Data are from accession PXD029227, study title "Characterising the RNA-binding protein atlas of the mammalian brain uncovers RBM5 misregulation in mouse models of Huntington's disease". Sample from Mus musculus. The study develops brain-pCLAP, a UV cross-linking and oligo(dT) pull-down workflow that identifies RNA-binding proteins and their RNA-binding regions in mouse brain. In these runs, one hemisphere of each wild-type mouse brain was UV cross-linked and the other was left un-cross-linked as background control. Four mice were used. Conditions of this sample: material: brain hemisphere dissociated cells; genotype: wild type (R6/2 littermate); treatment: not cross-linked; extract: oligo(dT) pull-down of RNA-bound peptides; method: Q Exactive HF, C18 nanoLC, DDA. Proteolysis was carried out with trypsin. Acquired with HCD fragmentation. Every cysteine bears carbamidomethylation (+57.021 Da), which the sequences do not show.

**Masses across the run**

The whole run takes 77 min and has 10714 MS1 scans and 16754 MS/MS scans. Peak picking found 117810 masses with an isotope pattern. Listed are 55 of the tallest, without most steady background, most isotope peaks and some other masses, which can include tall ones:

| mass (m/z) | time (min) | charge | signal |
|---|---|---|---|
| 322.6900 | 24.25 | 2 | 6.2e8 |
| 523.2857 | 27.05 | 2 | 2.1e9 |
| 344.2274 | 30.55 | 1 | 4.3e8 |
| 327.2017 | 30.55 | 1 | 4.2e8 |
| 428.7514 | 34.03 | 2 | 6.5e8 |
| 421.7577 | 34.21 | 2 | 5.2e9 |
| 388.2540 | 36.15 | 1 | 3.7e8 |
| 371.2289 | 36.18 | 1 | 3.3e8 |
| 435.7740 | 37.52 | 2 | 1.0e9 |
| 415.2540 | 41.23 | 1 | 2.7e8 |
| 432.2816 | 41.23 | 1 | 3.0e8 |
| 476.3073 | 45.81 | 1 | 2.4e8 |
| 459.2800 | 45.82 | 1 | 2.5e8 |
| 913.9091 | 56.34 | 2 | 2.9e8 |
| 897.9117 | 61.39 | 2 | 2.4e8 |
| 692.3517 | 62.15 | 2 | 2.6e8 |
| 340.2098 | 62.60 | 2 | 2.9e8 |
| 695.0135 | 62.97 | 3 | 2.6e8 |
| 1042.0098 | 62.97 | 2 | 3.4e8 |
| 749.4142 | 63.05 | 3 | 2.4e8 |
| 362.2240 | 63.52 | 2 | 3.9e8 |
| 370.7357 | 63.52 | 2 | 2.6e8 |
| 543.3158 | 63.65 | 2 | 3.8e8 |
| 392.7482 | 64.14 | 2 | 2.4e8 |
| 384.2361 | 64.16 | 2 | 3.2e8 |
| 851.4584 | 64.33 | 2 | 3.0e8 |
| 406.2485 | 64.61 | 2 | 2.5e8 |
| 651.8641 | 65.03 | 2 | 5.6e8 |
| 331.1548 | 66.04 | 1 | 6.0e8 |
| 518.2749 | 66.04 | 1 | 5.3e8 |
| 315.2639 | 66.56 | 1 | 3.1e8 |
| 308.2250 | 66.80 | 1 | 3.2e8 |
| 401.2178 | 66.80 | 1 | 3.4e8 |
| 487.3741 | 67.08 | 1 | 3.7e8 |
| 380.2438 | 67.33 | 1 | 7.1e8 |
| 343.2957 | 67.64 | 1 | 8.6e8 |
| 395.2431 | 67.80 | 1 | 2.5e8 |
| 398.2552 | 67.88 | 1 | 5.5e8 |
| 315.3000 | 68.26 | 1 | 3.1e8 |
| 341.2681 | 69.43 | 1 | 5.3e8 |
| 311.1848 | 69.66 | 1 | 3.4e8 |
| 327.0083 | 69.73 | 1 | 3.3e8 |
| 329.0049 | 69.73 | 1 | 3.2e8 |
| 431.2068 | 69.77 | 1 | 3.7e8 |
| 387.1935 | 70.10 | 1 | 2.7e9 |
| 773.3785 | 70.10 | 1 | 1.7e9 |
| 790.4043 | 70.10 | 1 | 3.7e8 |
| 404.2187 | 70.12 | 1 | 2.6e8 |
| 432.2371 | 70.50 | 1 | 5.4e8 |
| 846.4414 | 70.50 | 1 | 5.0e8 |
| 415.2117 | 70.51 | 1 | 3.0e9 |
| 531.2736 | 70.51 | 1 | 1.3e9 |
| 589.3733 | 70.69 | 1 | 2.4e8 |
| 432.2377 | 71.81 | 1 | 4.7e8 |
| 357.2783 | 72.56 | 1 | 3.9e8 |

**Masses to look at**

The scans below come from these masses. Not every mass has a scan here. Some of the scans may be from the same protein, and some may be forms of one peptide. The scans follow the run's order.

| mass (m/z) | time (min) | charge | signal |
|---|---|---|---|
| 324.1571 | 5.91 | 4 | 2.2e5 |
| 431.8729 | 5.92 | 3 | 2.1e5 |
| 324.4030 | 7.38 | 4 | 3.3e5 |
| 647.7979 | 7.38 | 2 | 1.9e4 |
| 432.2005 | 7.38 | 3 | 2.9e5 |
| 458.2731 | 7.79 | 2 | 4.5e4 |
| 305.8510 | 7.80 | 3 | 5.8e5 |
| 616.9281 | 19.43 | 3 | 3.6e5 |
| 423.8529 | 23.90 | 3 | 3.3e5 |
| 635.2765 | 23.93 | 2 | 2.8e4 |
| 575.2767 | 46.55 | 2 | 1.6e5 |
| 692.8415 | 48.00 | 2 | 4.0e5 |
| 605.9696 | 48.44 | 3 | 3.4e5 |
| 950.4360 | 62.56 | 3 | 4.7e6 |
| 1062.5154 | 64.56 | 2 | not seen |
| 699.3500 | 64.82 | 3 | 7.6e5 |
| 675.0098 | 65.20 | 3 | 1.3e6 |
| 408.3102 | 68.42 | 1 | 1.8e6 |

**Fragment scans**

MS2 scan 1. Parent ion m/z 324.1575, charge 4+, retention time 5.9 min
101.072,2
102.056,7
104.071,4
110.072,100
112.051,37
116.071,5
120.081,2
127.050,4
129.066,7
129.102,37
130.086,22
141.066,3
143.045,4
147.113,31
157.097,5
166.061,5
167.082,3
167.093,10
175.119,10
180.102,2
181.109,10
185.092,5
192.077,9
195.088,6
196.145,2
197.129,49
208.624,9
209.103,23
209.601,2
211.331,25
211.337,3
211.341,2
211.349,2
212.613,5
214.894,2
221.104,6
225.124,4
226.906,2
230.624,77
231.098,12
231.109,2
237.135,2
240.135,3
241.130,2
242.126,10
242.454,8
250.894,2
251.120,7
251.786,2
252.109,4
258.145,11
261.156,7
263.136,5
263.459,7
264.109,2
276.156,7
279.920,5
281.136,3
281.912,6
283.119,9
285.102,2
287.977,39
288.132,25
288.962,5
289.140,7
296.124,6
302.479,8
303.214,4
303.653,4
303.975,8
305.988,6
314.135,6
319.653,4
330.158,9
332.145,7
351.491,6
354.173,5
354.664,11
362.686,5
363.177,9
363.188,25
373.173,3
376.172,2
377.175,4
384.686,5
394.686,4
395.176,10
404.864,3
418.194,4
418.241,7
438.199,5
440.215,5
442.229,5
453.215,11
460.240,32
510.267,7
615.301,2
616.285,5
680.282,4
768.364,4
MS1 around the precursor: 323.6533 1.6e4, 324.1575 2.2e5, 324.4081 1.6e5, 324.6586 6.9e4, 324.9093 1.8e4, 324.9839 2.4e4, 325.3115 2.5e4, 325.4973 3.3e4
Call: QLM[Oxidation]HNGHPSEK
Assignment confidence: 99%
Protein: Spectrin beta chain, non-erythrocytic 1 (Sptbn1, Q62261)
Fragment assignments: {"147.113": "y1", "276.156": "y2", "363.188": "y3", "460.240": "y4", "230.624": "y4^2+", "768.364": "y7", "384.686": "y7^2+", "453.215": "y8^2+", "302.479": "y8^3+", "351.491": "y9^3+", "129.102": "y1-H2O", "130.086": "y1-NH3", "258.145": "y2-H2O", "442.229": "y4-H2O", "376.172": "y7-NH3^2+", "225.124": "b2-NH3", "680.282": "b6-NH3", "101.072": "a1", "319.653": "parent-H2O^4+", "296.124": "internal PSE-H2O", "314.135": "internal PSE", "102.056": "immonium E", "110.072": "immonium H"}

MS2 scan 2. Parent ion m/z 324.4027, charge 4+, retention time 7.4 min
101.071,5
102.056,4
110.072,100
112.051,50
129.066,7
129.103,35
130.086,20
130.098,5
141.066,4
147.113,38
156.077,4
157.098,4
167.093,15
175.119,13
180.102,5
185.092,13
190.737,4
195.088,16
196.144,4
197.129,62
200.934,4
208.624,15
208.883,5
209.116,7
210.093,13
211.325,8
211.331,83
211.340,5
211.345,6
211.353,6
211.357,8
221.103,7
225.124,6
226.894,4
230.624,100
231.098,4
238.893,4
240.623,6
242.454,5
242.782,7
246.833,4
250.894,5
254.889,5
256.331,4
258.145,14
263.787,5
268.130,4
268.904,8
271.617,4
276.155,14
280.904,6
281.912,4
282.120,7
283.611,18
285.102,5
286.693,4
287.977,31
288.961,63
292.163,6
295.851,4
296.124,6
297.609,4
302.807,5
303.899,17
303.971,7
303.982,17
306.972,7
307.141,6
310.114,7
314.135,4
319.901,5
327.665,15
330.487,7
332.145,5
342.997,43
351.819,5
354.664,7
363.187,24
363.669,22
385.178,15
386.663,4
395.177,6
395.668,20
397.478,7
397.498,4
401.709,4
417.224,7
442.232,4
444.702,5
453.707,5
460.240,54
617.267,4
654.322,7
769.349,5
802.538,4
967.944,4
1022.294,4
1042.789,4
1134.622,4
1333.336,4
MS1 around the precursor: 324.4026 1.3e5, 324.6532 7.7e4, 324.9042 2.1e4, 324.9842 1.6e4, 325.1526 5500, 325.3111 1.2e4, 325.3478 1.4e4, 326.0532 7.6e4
Compared with scan 1, the neutral mass is about 0.98 Da heavier. Recurring here: scan 1's y1, y2, y3, y4 and y4^2+. Shifted by that mass, divided by the ion's charge: scan 1's y7 to 769.349, y7^2+ to 385.178, y8^2+ to 453.707, y8^3+ to 302.807, y9^3+ to 351.819.
Call: QLM[Oxidation]HN[Deamidated]GHPSEK
Assignment confidence: 98%
Protein: Spectrin beta chain, non-erythrocytic 1 (Sptbn1, Q62261)
Fragment assignments: {"147.113": "y1", "276.155": "y2", "363.187": "y3", "460.240": "y4", "230.624": "y4^2+", "654.322": "y6", "327.665": "y6^2+", "769.349": "y7", "385.178": "y7^2+", "453.707": "y8^2+", "302.807": "y8^3+", "351.819": "y9^3+", "129.103": "y1-H2O", "130.086": "y1-NH3", "258.145": "y2-H2O", "442.232": "y4-H2O", "444.702": "y8-H2O^2+", "225.124": "b2-NH3", "101.071": "a1", "319.901": "parent-H2O^4+", "296.124": "internal PSE-H2O", "310.114": "internal HN[Deamidated]G", "314.135": "internal PSE", "102.056": "immonium E", "110.072": "immonium H"}

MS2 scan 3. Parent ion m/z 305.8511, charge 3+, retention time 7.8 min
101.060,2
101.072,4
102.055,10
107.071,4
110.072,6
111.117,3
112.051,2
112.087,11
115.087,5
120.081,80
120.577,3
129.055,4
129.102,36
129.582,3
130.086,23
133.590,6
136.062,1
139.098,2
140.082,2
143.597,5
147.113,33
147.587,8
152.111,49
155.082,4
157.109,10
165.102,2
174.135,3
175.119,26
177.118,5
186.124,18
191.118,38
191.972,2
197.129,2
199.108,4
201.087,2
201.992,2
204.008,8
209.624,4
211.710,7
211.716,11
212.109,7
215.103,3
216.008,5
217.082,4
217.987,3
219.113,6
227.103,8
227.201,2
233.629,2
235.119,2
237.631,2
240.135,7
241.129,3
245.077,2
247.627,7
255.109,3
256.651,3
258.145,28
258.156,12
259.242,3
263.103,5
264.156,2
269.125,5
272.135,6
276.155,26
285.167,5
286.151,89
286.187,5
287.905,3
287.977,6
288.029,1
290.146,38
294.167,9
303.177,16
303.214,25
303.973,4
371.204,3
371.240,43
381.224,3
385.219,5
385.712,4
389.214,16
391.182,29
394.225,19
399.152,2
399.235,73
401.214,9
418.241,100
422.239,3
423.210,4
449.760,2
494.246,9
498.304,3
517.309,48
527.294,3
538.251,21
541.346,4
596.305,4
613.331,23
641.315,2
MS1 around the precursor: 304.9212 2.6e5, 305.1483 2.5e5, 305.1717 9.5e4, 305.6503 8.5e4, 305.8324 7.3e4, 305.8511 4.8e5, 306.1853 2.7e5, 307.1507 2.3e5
Call: RELVDRK
Assignment confidence: 85%
Close rivals: REIVDRK (15%)
Leucine and isoleucine cannot be told apart here.
Protein: Spectrin beta chain, non-erythrocytic 1 (Sptbn1, Q62261) (or a close relative)
Fragment assignments (first sequence): {"147.113": "y1", "303.214": "y2", "152.111": "y2^2+", "418.241": "y3", "209.624": "y3^2+", "517.309": "y4", "286.151": "b2", "399.235": "b3", "498.304": "b4", "613.331": "b5", "385.219": "b6^2+", "129.102": "y1-H2O", "130.086": "y1-NH3", "286.187": "y2-NH3", "143.597": "y2-NH3^2+", "401.214": "y3-NH3", "269.125": "b2-NH3", "381.224": "b3-H2O", "191.118": "b3-H2O^2+", "596.305": "b5-NH3", "258.156": "a2", "371.240": "a3", "215.103": "internal VD", "272.135": "internal DR", "371.204": "internal VDR", "102.055": "immonium E", "112.087": "immonium R-NH3"}

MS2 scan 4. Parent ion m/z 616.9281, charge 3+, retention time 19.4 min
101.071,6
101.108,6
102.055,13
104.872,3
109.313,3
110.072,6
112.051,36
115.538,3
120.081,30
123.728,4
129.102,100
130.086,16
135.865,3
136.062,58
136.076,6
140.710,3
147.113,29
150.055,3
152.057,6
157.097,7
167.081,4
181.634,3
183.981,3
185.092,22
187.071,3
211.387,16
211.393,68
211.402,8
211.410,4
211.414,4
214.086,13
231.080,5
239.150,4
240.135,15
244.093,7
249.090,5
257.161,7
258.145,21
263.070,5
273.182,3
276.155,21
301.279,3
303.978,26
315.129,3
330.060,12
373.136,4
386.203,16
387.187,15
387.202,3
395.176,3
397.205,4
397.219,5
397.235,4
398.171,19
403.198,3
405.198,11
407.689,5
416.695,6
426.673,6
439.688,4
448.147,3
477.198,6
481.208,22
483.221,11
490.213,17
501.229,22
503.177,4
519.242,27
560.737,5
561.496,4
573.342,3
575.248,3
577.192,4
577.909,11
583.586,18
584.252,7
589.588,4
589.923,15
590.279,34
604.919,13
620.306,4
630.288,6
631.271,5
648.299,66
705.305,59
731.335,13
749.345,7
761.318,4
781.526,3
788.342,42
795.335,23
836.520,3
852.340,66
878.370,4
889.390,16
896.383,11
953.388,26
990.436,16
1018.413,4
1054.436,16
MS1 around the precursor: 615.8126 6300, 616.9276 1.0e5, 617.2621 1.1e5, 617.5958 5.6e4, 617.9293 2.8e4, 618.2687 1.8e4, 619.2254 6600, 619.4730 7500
Call: KQEDFM[Oxidation]TTM[Oxidation]DANEEK
Assignment confidence: 99%
Protein: Spectrin beta chain, non-erythrocytic 1 (Sptbn1, Q62261)
Fragment assignments: {"147.113": "y1", "276.155": "y2", "405.198": "y3", "519.242": "y4", "590.279": "y5", "705.305": "y6", "852.340": "y7", "426.673": "y7^2+", "953.388": "y8", "477.198": "y8^2+", "1054.436": "y9", "257.161": "b2", "386.203": "b3", "501.229": "b4", "648.299": "b5", "795.335": "b6", "398.171": "b6^2+", "896.383": "b7", "129.102": "y1-H2O", "130.086": "y1-NH3", "258.145": "y2-H2O", "387.187": "y3-H2O", "788.342": "y7-CH4SO", "889.390": "y8-CH4SO", "990.436": "y9-CH4SO", "239.150": "b2-H2O", "240.135": "b2-NH3", "120.081": "b2-H2O^2+", "185.092": "b3-NH3^2+", "483.221": "b4-H2O", "630.288": "b5-H2O", "631.271": "b5-NH3", "731.335": "b6-CH4SO", "878.370": "b7-H2O", "439.688": "b7-H2O^2+", "490.213": "b8-H2O^2+", "101.108": "a1", "620.306": "a5", "187.071": "internal DA", "231.080": "internal M[Oxidation]T-H2O", "244.093": "internal NE", "249.090": "internal M[Oxidation]T", "263.070": "internal M[Oxidation]D", "315.129": "internal ANE", "373.136": "internal QED", "448.147": "internal M[Oxidation]DAN", "101.071": "immonium Q", "102.055": "immonium E"}

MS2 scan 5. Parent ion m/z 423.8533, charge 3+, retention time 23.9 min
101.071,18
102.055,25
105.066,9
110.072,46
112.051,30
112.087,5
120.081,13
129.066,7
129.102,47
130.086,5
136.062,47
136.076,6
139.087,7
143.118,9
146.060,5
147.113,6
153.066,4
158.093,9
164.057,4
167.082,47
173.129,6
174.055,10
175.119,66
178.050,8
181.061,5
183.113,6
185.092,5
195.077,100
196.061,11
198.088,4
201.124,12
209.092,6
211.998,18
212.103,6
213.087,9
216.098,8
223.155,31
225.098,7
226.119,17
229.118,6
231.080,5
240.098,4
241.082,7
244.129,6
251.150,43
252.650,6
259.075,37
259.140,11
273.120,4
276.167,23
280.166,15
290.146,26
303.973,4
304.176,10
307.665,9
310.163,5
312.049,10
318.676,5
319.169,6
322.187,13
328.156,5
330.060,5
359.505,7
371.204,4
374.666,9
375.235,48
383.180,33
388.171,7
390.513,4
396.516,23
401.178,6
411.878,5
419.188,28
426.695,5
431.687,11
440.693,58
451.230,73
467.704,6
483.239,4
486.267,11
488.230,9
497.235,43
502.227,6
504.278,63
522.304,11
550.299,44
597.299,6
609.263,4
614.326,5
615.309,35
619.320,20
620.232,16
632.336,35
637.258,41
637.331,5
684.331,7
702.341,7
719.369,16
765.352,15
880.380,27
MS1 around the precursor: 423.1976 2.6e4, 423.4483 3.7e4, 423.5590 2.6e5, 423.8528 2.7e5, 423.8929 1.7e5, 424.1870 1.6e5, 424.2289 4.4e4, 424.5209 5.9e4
Call: EM[Oxidation]IDKW[Dioxidation]EDR
Assignment confidence: 90%
Protein: Spectrin beta chain, non-erythrocytic 1 (Sptbn1, Q62261)
Fragment assignments: {"175.119": "y1", "290.146": "y2", "419.188": "y3", "637.258": "y4", "765.352": "y5", "383.180": "y5^2+", "880.380": "y6", "440.693": "y6^2+", "497.235": "y7^2+", "158.093": "y1-NH3", "273.120": "y2-NH3", "401.178": "y3-H2O", "620.232": "y4-NH3", "374.666": "y5-NH3^2+", "431.687": "y6-H2O^2+", "488.230": "y7-H2O^2+", "213.087": "b2-CH4SO", "259.075": "b2-H2O", "102.055": "a1", "112.087": "immonium R-NH3"}

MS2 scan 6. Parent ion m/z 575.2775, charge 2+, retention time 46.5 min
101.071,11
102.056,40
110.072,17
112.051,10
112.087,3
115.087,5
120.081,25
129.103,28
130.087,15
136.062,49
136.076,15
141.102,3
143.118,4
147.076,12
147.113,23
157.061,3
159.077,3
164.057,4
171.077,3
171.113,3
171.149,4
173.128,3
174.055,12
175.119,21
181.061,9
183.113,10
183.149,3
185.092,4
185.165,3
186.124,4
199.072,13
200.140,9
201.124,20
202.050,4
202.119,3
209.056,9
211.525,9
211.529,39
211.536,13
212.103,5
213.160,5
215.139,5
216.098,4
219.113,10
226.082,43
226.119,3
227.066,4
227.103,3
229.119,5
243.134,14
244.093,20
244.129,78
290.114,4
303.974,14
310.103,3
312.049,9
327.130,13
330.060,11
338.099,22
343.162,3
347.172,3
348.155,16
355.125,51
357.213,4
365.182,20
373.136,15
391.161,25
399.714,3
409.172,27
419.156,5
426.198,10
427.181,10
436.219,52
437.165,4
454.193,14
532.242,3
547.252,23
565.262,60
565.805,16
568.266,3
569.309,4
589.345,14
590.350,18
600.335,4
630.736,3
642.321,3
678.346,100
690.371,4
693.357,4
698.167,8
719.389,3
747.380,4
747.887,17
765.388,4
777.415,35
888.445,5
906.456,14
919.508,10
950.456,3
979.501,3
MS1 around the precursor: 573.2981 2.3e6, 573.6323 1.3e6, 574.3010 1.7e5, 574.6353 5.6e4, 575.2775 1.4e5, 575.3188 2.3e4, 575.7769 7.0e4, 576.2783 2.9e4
Call: ENEVLEAW[Dioxidation]K
Assignment confidence: 90%
Protein: Spectrin beta chain, non-erythrocytic 1 (Sptbn1, Q62261)
Fragment assignments: {"147.113": "y1", "365.182": "y2", "436.219": "y3", "565.262": "y4", "678.346": "y5", "777.415": "y6", "906.456": "y7", "244.093": "b2", "373.136": "b3", "129.103": "y1-H2O", "130.087": "y1-NH3", "347.172": "y2-H2O", "348.155": "y2-NH3", "547.252": "y4-H2O", "888.445": "y7-H2O", "226.082": "b2-H2O", "227.066": "b2-NH3", "355.125": "b3-H2O", "454.193": "b4-H2O", "568.266": "b5-NH3", "102.056": "a1", "216.098": "a2", "185.165": "internal VL-CO", "201.124": "internal EV-CO", "213.160": "internal VL", "215.139": "internal LE-CO", "229.119": "internal EV", "243.134": "internal LE", "290.114": "internal AW[Dioxidation]", "343.162": "internal NEV", "419.156": "internal EAW[Dioxidation]", "532.242": "internal LEAW[Dioxidation]"}

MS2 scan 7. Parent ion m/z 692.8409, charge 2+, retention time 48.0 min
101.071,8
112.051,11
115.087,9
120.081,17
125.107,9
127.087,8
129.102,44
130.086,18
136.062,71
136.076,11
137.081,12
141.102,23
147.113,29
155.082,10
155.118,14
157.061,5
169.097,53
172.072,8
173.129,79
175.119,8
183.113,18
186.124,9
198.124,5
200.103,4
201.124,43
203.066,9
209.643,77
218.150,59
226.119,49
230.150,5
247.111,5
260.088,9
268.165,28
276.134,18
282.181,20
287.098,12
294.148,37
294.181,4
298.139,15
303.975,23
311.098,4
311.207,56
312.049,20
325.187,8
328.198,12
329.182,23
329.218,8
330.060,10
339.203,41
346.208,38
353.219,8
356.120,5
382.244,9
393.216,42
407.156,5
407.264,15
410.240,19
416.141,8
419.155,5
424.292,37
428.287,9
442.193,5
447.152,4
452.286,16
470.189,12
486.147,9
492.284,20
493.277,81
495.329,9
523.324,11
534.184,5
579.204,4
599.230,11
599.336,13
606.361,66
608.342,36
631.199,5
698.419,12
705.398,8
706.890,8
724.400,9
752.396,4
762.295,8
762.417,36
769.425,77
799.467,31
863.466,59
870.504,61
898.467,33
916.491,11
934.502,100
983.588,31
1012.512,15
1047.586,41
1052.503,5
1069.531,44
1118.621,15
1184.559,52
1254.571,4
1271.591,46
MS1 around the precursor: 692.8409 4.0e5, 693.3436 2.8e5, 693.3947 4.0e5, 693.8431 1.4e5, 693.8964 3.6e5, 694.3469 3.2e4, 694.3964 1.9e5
Call: LSDGNEYLFQAK
Assignment confidence: 99%
Protein: Spectrin beta chain, non-erythrocytic 1 (Sptbn1, Q62261)
Fragment assignments: {"147.113": "y1", "218.150": "y2", "346.208": "y3", "493.277": "y4", "606.361": "y5", "769.425": "y6", "898.467": "y7", "1012.512": "y8", "1069.531": "y9", "1184.559": "y10", "1271.591": "y11", "201.124": "b2", "129.102": "y1-H2O", "130.086": "y1-NH3", "328.198": "y3-H2O", "329.182": "y3-NH3", "752.396": "y6-NH3", "1052.503": "y9-NH3", "1254.571": "y11-NH3", "183.113": "b2-H2O", "298.139": "b3-H2O", "470.189": "b5-NH3", "599.230": "b6-NH3", "762.295": "b7-NH3", "173.129": "a2", "260.088": "internal SDG", "287.098": "internal DGN", "407.156": "internal NEY", "416.141": "internal DGNE", "101.071": "immonium Q", "120.081": "immonium F", "136.076": "immonium Y"}
Probably co-isolated: LGPALATGNVVVM[Oxidation]K (2+, m/z 693.40): b3 268.165, y2 294.148, b4 339.203, y3 393.216, b5 452.286, y4 492.284, b6 523.324, y6 705.398, y7 762.417, y8 863.466, y9 934.502, y10 1047.586, y11 1118.621

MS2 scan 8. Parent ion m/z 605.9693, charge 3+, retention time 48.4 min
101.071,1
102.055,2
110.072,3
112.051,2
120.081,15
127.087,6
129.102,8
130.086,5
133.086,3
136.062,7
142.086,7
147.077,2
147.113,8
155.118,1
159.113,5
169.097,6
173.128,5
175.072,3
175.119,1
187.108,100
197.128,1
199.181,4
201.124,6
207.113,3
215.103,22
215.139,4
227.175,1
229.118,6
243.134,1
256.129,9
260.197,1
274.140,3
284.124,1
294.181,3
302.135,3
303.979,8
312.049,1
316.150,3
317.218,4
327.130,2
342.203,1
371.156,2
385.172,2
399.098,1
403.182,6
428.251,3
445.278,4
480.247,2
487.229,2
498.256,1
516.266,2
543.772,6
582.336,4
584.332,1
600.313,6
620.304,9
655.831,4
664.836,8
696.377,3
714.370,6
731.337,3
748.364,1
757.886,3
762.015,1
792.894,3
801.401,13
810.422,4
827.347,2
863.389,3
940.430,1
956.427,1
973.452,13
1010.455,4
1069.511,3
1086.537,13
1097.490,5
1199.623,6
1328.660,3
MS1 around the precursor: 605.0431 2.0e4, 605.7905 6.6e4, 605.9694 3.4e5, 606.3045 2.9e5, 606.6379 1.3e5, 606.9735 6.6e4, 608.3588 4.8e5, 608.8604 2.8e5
Call: DVSSVELLM[Dioxidation]NNHQGIK
Assignment confidence: 90%
Protein: Spectrin beta chain, non-erythrocytic 1 (Sptbn1, Q62261)
Fragment assignments: {"147.113": "y1", "260.197": "y2", "317.218": "y3", "159.113": "y3^2+", "445.278": "y4", "582.336": "y5", "696.377": "y6", "810.422": "y7", "973.452": "y8", "487.229": "y8^2+", "1086.537": "y9", "543.772": "y9^2+", "1199.623": "y10", "600.313": "y10^2+", "1328.660": "y11", "664.836": "y11^2+", "714.370": "y12^2+", "757.886": "y13^2+", "801.401": "y14^2+", "215.103": "b2", "302.135": "b3", "129.102": "y1-H2O", "130.086": "y1-NH3", "428.251": "y4-NH3", "956.427": "y8-NH3", "1069.511": "y9-NH3", "655.831": "y11-H2O^2+", "792.894": "y14-NH3^2+", "284.124": "b3-H2O", "371.156": "b4-H2O", "187.108": "a2", "274.140": "a3", "147.077": "internal SS-CO", "175.072": "internal SS", "199.181": "internal LL-CO", "201.124": "internal VE-CO", "215.139": "internal EL-CO", "227.175": "internal LL", "229.118": "internal VE", "243.134": "internal EL", "316.150": "internal SVE", "342.203": "internal VEL", "403.182": "internal SSVE", "101.071": "immonium Q", "102.055": "immonium E", "110.072": "immonium H"}

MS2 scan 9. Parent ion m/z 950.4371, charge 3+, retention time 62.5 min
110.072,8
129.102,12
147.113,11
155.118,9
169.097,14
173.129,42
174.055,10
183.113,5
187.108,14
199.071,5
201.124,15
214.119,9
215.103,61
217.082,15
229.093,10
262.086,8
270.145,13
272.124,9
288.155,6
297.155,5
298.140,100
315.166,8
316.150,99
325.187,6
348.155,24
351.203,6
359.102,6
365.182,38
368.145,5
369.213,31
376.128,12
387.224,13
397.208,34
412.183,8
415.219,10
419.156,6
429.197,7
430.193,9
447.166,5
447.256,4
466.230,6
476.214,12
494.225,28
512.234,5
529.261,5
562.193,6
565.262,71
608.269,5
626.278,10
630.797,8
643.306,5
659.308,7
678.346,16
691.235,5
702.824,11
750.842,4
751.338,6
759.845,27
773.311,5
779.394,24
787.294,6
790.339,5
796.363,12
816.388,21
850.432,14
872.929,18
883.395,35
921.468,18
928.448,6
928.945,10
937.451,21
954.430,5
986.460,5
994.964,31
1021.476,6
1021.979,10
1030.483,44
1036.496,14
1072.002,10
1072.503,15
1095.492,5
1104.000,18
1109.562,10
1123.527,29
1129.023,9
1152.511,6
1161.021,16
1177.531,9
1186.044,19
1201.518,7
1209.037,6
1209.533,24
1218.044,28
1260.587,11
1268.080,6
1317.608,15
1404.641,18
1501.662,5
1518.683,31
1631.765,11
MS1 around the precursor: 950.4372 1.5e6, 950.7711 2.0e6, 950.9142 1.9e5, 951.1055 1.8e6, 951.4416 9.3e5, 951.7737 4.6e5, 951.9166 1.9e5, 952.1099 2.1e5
Call: VDTVNNM[Oxidation]ADELINSGHSDAATIAEW[Dioxidation]K
Assignment confidence: 90%
Protein: Spectrin beta chain, non-erythrocytic 1 (Sptbn1, Q62261)
Fragment assignments: {"147.113": "y1", "365.182": "y2", "494.225": "y3", "565.262": "y4", "678.346": "y5", "779.394": "y6", "850.432": "y7", "921.468": "y8", "1036.496": "y9", "1123.527": "y10", "1260.587": "y11", "630.797": "y11^2+", "1317.608": "y12", "659.308": "y12^2+", "1404.641": "y13", "702.824": "y13^2+", "1518.683": "y14", "759.845": "y14^2+", "1631.765": "y15", "816.388": "y15^2+", "872.929": "y16^2+", "937.451": "y17^2+", "994.964": "y18^2+", "1030.483": "y19^2+", "1104.000": "y20^2+", "1161.021": "y21^2+", "1218.044": "y22^2+", "215.103": "b2", "316.150": "b3", "415.219": "b4", "529.261": "b5", "643.306": "b6", "790.339": "b7", "129.102": "y1-H2O", "348.155": "y2-NH3", "476.214": "y3-H2O", "1501.662": "y14-NH3", "750.842": "y14-H2O^2+", "751.338": "y14-NH3^2+", "928.448": "y17-H2O^2+", "928.945": "y17-NH3^2+", "1021.476": "y19-H2O^2+", "1021.979": "y19-NH3^2+", "1072.002": "y20-CH4SO^2+", "1095.492": "y20-NH3^2+", "1129.023": "y21-CH4SO^2+", "1152.511": "y21-NH3^2+", "1186.044": "y22-CH4SO^2+", "1209.037": "y22-H2O^2+", "1209.533": "y22-NH3^2+", "298.140": "b3-H2O", "397.208": "b4-H2O", "512.234": "b5-NH3", "626.278": "b6-NH3", "773.311": "b7-NH3", "187.108": "a2", "288.155": "a3", "387.224": "a4", "173.129": "internal TV-CO", "183.113": "internal TV-H2O", "199.071": "internal DT-H2O", "201.124": "internal TV", "214.119": "internal VN", "217.082": "internal DT", "229.093": "internal NN", "262.086": "internal NM[Oxidation]", "297.155": "internal TVN-H2O", "315.166": "internal TVN", "376.128": "internal NNM[Oxidation]", "419.156": "internal AEW[Dioxidation]", "429.197": "internal ADEL", "430.193": "internal DTVN", "447.166": "internal NNM[Oxidation]A", "110.072": "immonium H", "1072.503": "y20-CH4SO^2+ 13C"}

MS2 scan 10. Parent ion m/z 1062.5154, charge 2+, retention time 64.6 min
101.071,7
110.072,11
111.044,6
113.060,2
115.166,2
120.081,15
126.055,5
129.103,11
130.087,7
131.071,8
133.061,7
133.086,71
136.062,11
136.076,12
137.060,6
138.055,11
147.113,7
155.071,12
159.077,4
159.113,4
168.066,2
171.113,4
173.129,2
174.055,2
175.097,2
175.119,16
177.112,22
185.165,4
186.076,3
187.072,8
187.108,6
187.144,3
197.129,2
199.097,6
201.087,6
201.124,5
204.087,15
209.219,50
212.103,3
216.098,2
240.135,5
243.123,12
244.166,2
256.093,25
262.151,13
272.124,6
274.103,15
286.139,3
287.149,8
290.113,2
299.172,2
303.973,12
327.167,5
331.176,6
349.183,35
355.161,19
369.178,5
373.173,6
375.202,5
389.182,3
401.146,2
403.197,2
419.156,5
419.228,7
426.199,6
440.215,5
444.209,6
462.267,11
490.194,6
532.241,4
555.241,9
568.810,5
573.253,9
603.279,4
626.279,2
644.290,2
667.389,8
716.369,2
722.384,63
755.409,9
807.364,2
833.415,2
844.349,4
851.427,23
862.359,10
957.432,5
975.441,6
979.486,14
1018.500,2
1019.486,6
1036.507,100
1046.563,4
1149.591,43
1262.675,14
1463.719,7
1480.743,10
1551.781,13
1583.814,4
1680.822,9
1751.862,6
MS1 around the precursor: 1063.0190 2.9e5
Call: DASVAEAW[Dioxidation]LLGQEPYLSSR
Assignment confidence: 90%
Protein: Spectrin beta chain, non-erythrocytic 1 (Sptbn1, Q62261)
Fragment assignments: {"175.119": "y1", "262.151": "y2", "349.183": "y3", "462.267": "y4", "722.384": "y6", "851.427": "y7", "979.486": "y8", "1036.507": "y9", "1149.591": "y10", "1262.675": "y11", "1480.743": "y12", "1551.781": "y13", "1680.822": "y14", "1751.862": "y15", "187.072": "b2", "274.103": "b3", "373.173": "b4", "444.209": "b5", "573.253": "b6", "644.290": "b7", "862.359": "b8", "975.441": "b9", "331.176": "y3-H2O", "833.415": "y7-H2O", "1018.500": "y9-H2O", "1019.486": "y9-NH3", "1463.719": "y12-NH3", "256.093": "b3-H2O", "355.161": "b4-H2O", "426.199": "b5-H2O", "555.241": "b6-H2O", "626.279": "b7-H2O", "844.349": "b8-H2O", "957.432": "b9-H2O", "159.077": "a2", "159.113": "internal SV-CO", "171.113": "internal VA", "173.129": "internal LS-CO", "187.108": "internal SV", "201.087": "internal AE", "201.124": "internal LS", "272.124": "internal AEA", "290.113": "internal AW[Dioxidation]", "299.172": "internal LGQ", "401.146": "internal EAW[Dioxidation]-H2O", "403.197": "internal AW[Dioxidation]L", "419.156": "internal EAW[Dioxidation]", "490.194": "internal AEAW[Dioxidation]", "532.241": "internal EAW[Dioxidation]L", "101.071": "immonium Q", "136.076": "immonium Y"}

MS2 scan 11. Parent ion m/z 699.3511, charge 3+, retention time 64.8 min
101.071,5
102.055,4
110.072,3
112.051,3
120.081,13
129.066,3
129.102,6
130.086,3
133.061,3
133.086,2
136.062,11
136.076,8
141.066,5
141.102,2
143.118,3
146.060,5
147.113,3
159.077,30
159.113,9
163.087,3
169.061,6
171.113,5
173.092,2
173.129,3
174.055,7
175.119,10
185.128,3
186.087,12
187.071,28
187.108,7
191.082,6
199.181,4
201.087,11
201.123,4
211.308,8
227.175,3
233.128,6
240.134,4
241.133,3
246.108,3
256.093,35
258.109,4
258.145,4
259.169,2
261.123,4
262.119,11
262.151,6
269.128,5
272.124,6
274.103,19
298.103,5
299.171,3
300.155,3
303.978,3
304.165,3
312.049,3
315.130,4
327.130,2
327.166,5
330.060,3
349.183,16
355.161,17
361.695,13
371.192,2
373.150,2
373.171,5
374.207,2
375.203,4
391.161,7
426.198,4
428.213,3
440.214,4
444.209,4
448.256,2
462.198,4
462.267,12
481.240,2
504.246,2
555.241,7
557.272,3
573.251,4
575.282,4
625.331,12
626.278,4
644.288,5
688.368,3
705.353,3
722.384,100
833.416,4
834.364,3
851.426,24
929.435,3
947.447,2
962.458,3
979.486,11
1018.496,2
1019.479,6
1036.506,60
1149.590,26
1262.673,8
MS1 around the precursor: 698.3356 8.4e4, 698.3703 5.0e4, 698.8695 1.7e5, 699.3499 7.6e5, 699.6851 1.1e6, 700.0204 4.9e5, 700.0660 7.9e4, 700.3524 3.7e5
Compared with scan 10, this peptide measures about 27.98 Da lighter. Recurring here: that scan's y3, y4, y6, y7, y8, y9, y10 and y11. Shifted by that mass: that scan's b8 to 834.364, b9 to 947.447.
Call: DASVAEAW[Trp->Kynurenin]LLGQEPYLSSR
Assignment confidence: 90%
Protein: Spectrin beta chain, non-erythrocytic 1 (Sptbn1, Q62261)
Fragment assignments: {"175.119": "y1", "262.151": "y2", "349.183": "y3", "462.267": "y4", "625.331": "y5", "722.384": "y6", "361.695": "y6^2+", "851.426": "y7", "979.486": "y8", "1036.506": "y9", "1149.590": "y10", "1262.673": "y11", "187.071": "b2", "274.103": "b3", "373.171": "b4", "444.209": "b5", "573.251": "b6", "644.288": "b7", "834.364": "b8", "947.447": "b9", "304.165": "y5-H2O^2+", "705.353": "y6-NH3", "833.416": "y7-H2O", "962.458": "y8-NH3", "481.240": "y8-H2O^2+", "1018.496": "y9-H2O", "1019.479": "y9-NH3", "169.061": "b2-H2O", "256.093": "b3-H2O", "355.161": "b4-H2O", "426.198": "b5-H2O", "555.241": "b6-H2O", "626.278": "b7-H2O", "929.435": "b9-H2O", "159.077": "a2", "246.108": "a3", "143.118": "internal VA-CO", "159.113": "internal SV-CO", "171.113": "internal VA", "173.092": "internal AE-CO", "173.129": "internal LS-CO", "186.087": "internal GQ", "187.108": "internal SV", "199.181": "internal LL-CO", "201.087": "internal AE", "201.123": "internal LS", "227.175": "internal LL", "233.128": "internal PY-CO", "240.134": "internal ASV-H2O", "258.109": "internal QE", "258.145": "internal ASV", "261.123": "internal PY", "262.119": "internal AW[Trp->Kynurenin]", "272.124": "internal AEA", "299.171": "internal LGQ", "300.155": "internal VAE", "315.130": "internal GQE", "371.192": "internal VAEA", "373.150": "internal EAW[Trp->Kynurenin]-H2O", "374.207": "internal PYL", "375.203": "internal AW[Trp->Kynurenin]L", "391.161": "internal EAW[Trp->Kynurenin]", "428.213": "internal LGQE", "462.198": "internal AEAW[Trp->Kynurenin]", "504.246": "internal EAW[Trp->Kynurenin]L", "101.071": "immonium Q", "102.055": "immonium E", "136.076": "immonium Y"}

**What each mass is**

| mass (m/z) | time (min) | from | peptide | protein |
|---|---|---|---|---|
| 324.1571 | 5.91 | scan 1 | QLM[Oxidation]HNGHPSEK | Sptbn1 |
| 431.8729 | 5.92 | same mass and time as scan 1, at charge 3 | QLM[Oxidation]HNGHPSEK | Sptbn1 |
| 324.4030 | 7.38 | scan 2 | QLM[Oxidation]HN[Deamidated]GHPSEK | Sptbn1 |
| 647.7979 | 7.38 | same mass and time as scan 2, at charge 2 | QLM[Oxidation]HN[Deamidated]GHPSEK | Sptbn1 |
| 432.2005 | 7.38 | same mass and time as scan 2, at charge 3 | QLM[Oxidation]HN[Deamidated]GHPSEK | Sptbn1 |
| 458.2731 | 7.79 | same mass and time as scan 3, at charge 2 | RELVDRK | Sptbn1 (or a close relative) |
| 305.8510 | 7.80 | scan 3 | RELVDRK | Sptbn1 (or a close relative) |
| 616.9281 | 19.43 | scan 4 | KQEDFM[Oxidation]TTM[Oxidation]DANEEK | Sptbn1 |
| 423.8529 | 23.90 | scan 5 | EM[Oxidation]IDKW[Dioxidation]EDR | Sptbn1 |
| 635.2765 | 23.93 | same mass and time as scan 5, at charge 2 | EM[Oxidation]IDKW[Dioxidation]EDR | Sptbn1 |
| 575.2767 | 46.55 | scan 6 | ENEVLEAW[Dioxidation]K | Sptbn1 |
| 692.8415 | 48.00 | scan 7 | LSDGNEYLFQAK | Sptbn1 |
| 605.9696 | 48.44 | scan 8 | DVSSVELLM[Dioxidation]NNHQGIK | Sptbn1 |
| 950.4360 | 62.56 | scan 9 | VDTVNNM[Oxidation]ADELINSGHSDAATIAEW[Dioxidation]K | Sptbn1 |
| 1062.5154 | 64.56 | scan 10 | DASVAEAW[Dioxidation]LLGQEPYLSSR | Sptbn1 |
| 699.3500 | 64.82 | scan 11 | DASVAEAW[Trp->Kynurenin]LLGQEPYLSSR | Sptbn1 |
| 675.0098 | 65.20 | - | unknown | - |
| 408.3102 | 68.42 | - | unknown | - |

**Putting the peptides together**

- Scans 1, 2, 3, 4, 5, 6, 7, 8, 9, 10 and 11: 9 peptides of Spectrin beta chain, non-erythrocytic 1 (Sptbn1, Q62261). These scans cover residues 914-924, 941-947, 1210-1224, 1755-1780, 1886-1894, 1942-1957, 2001-2009, 2025-2043 and 2278-2289 of its 2363 residues. 1 of the peptides could also come from a close relative.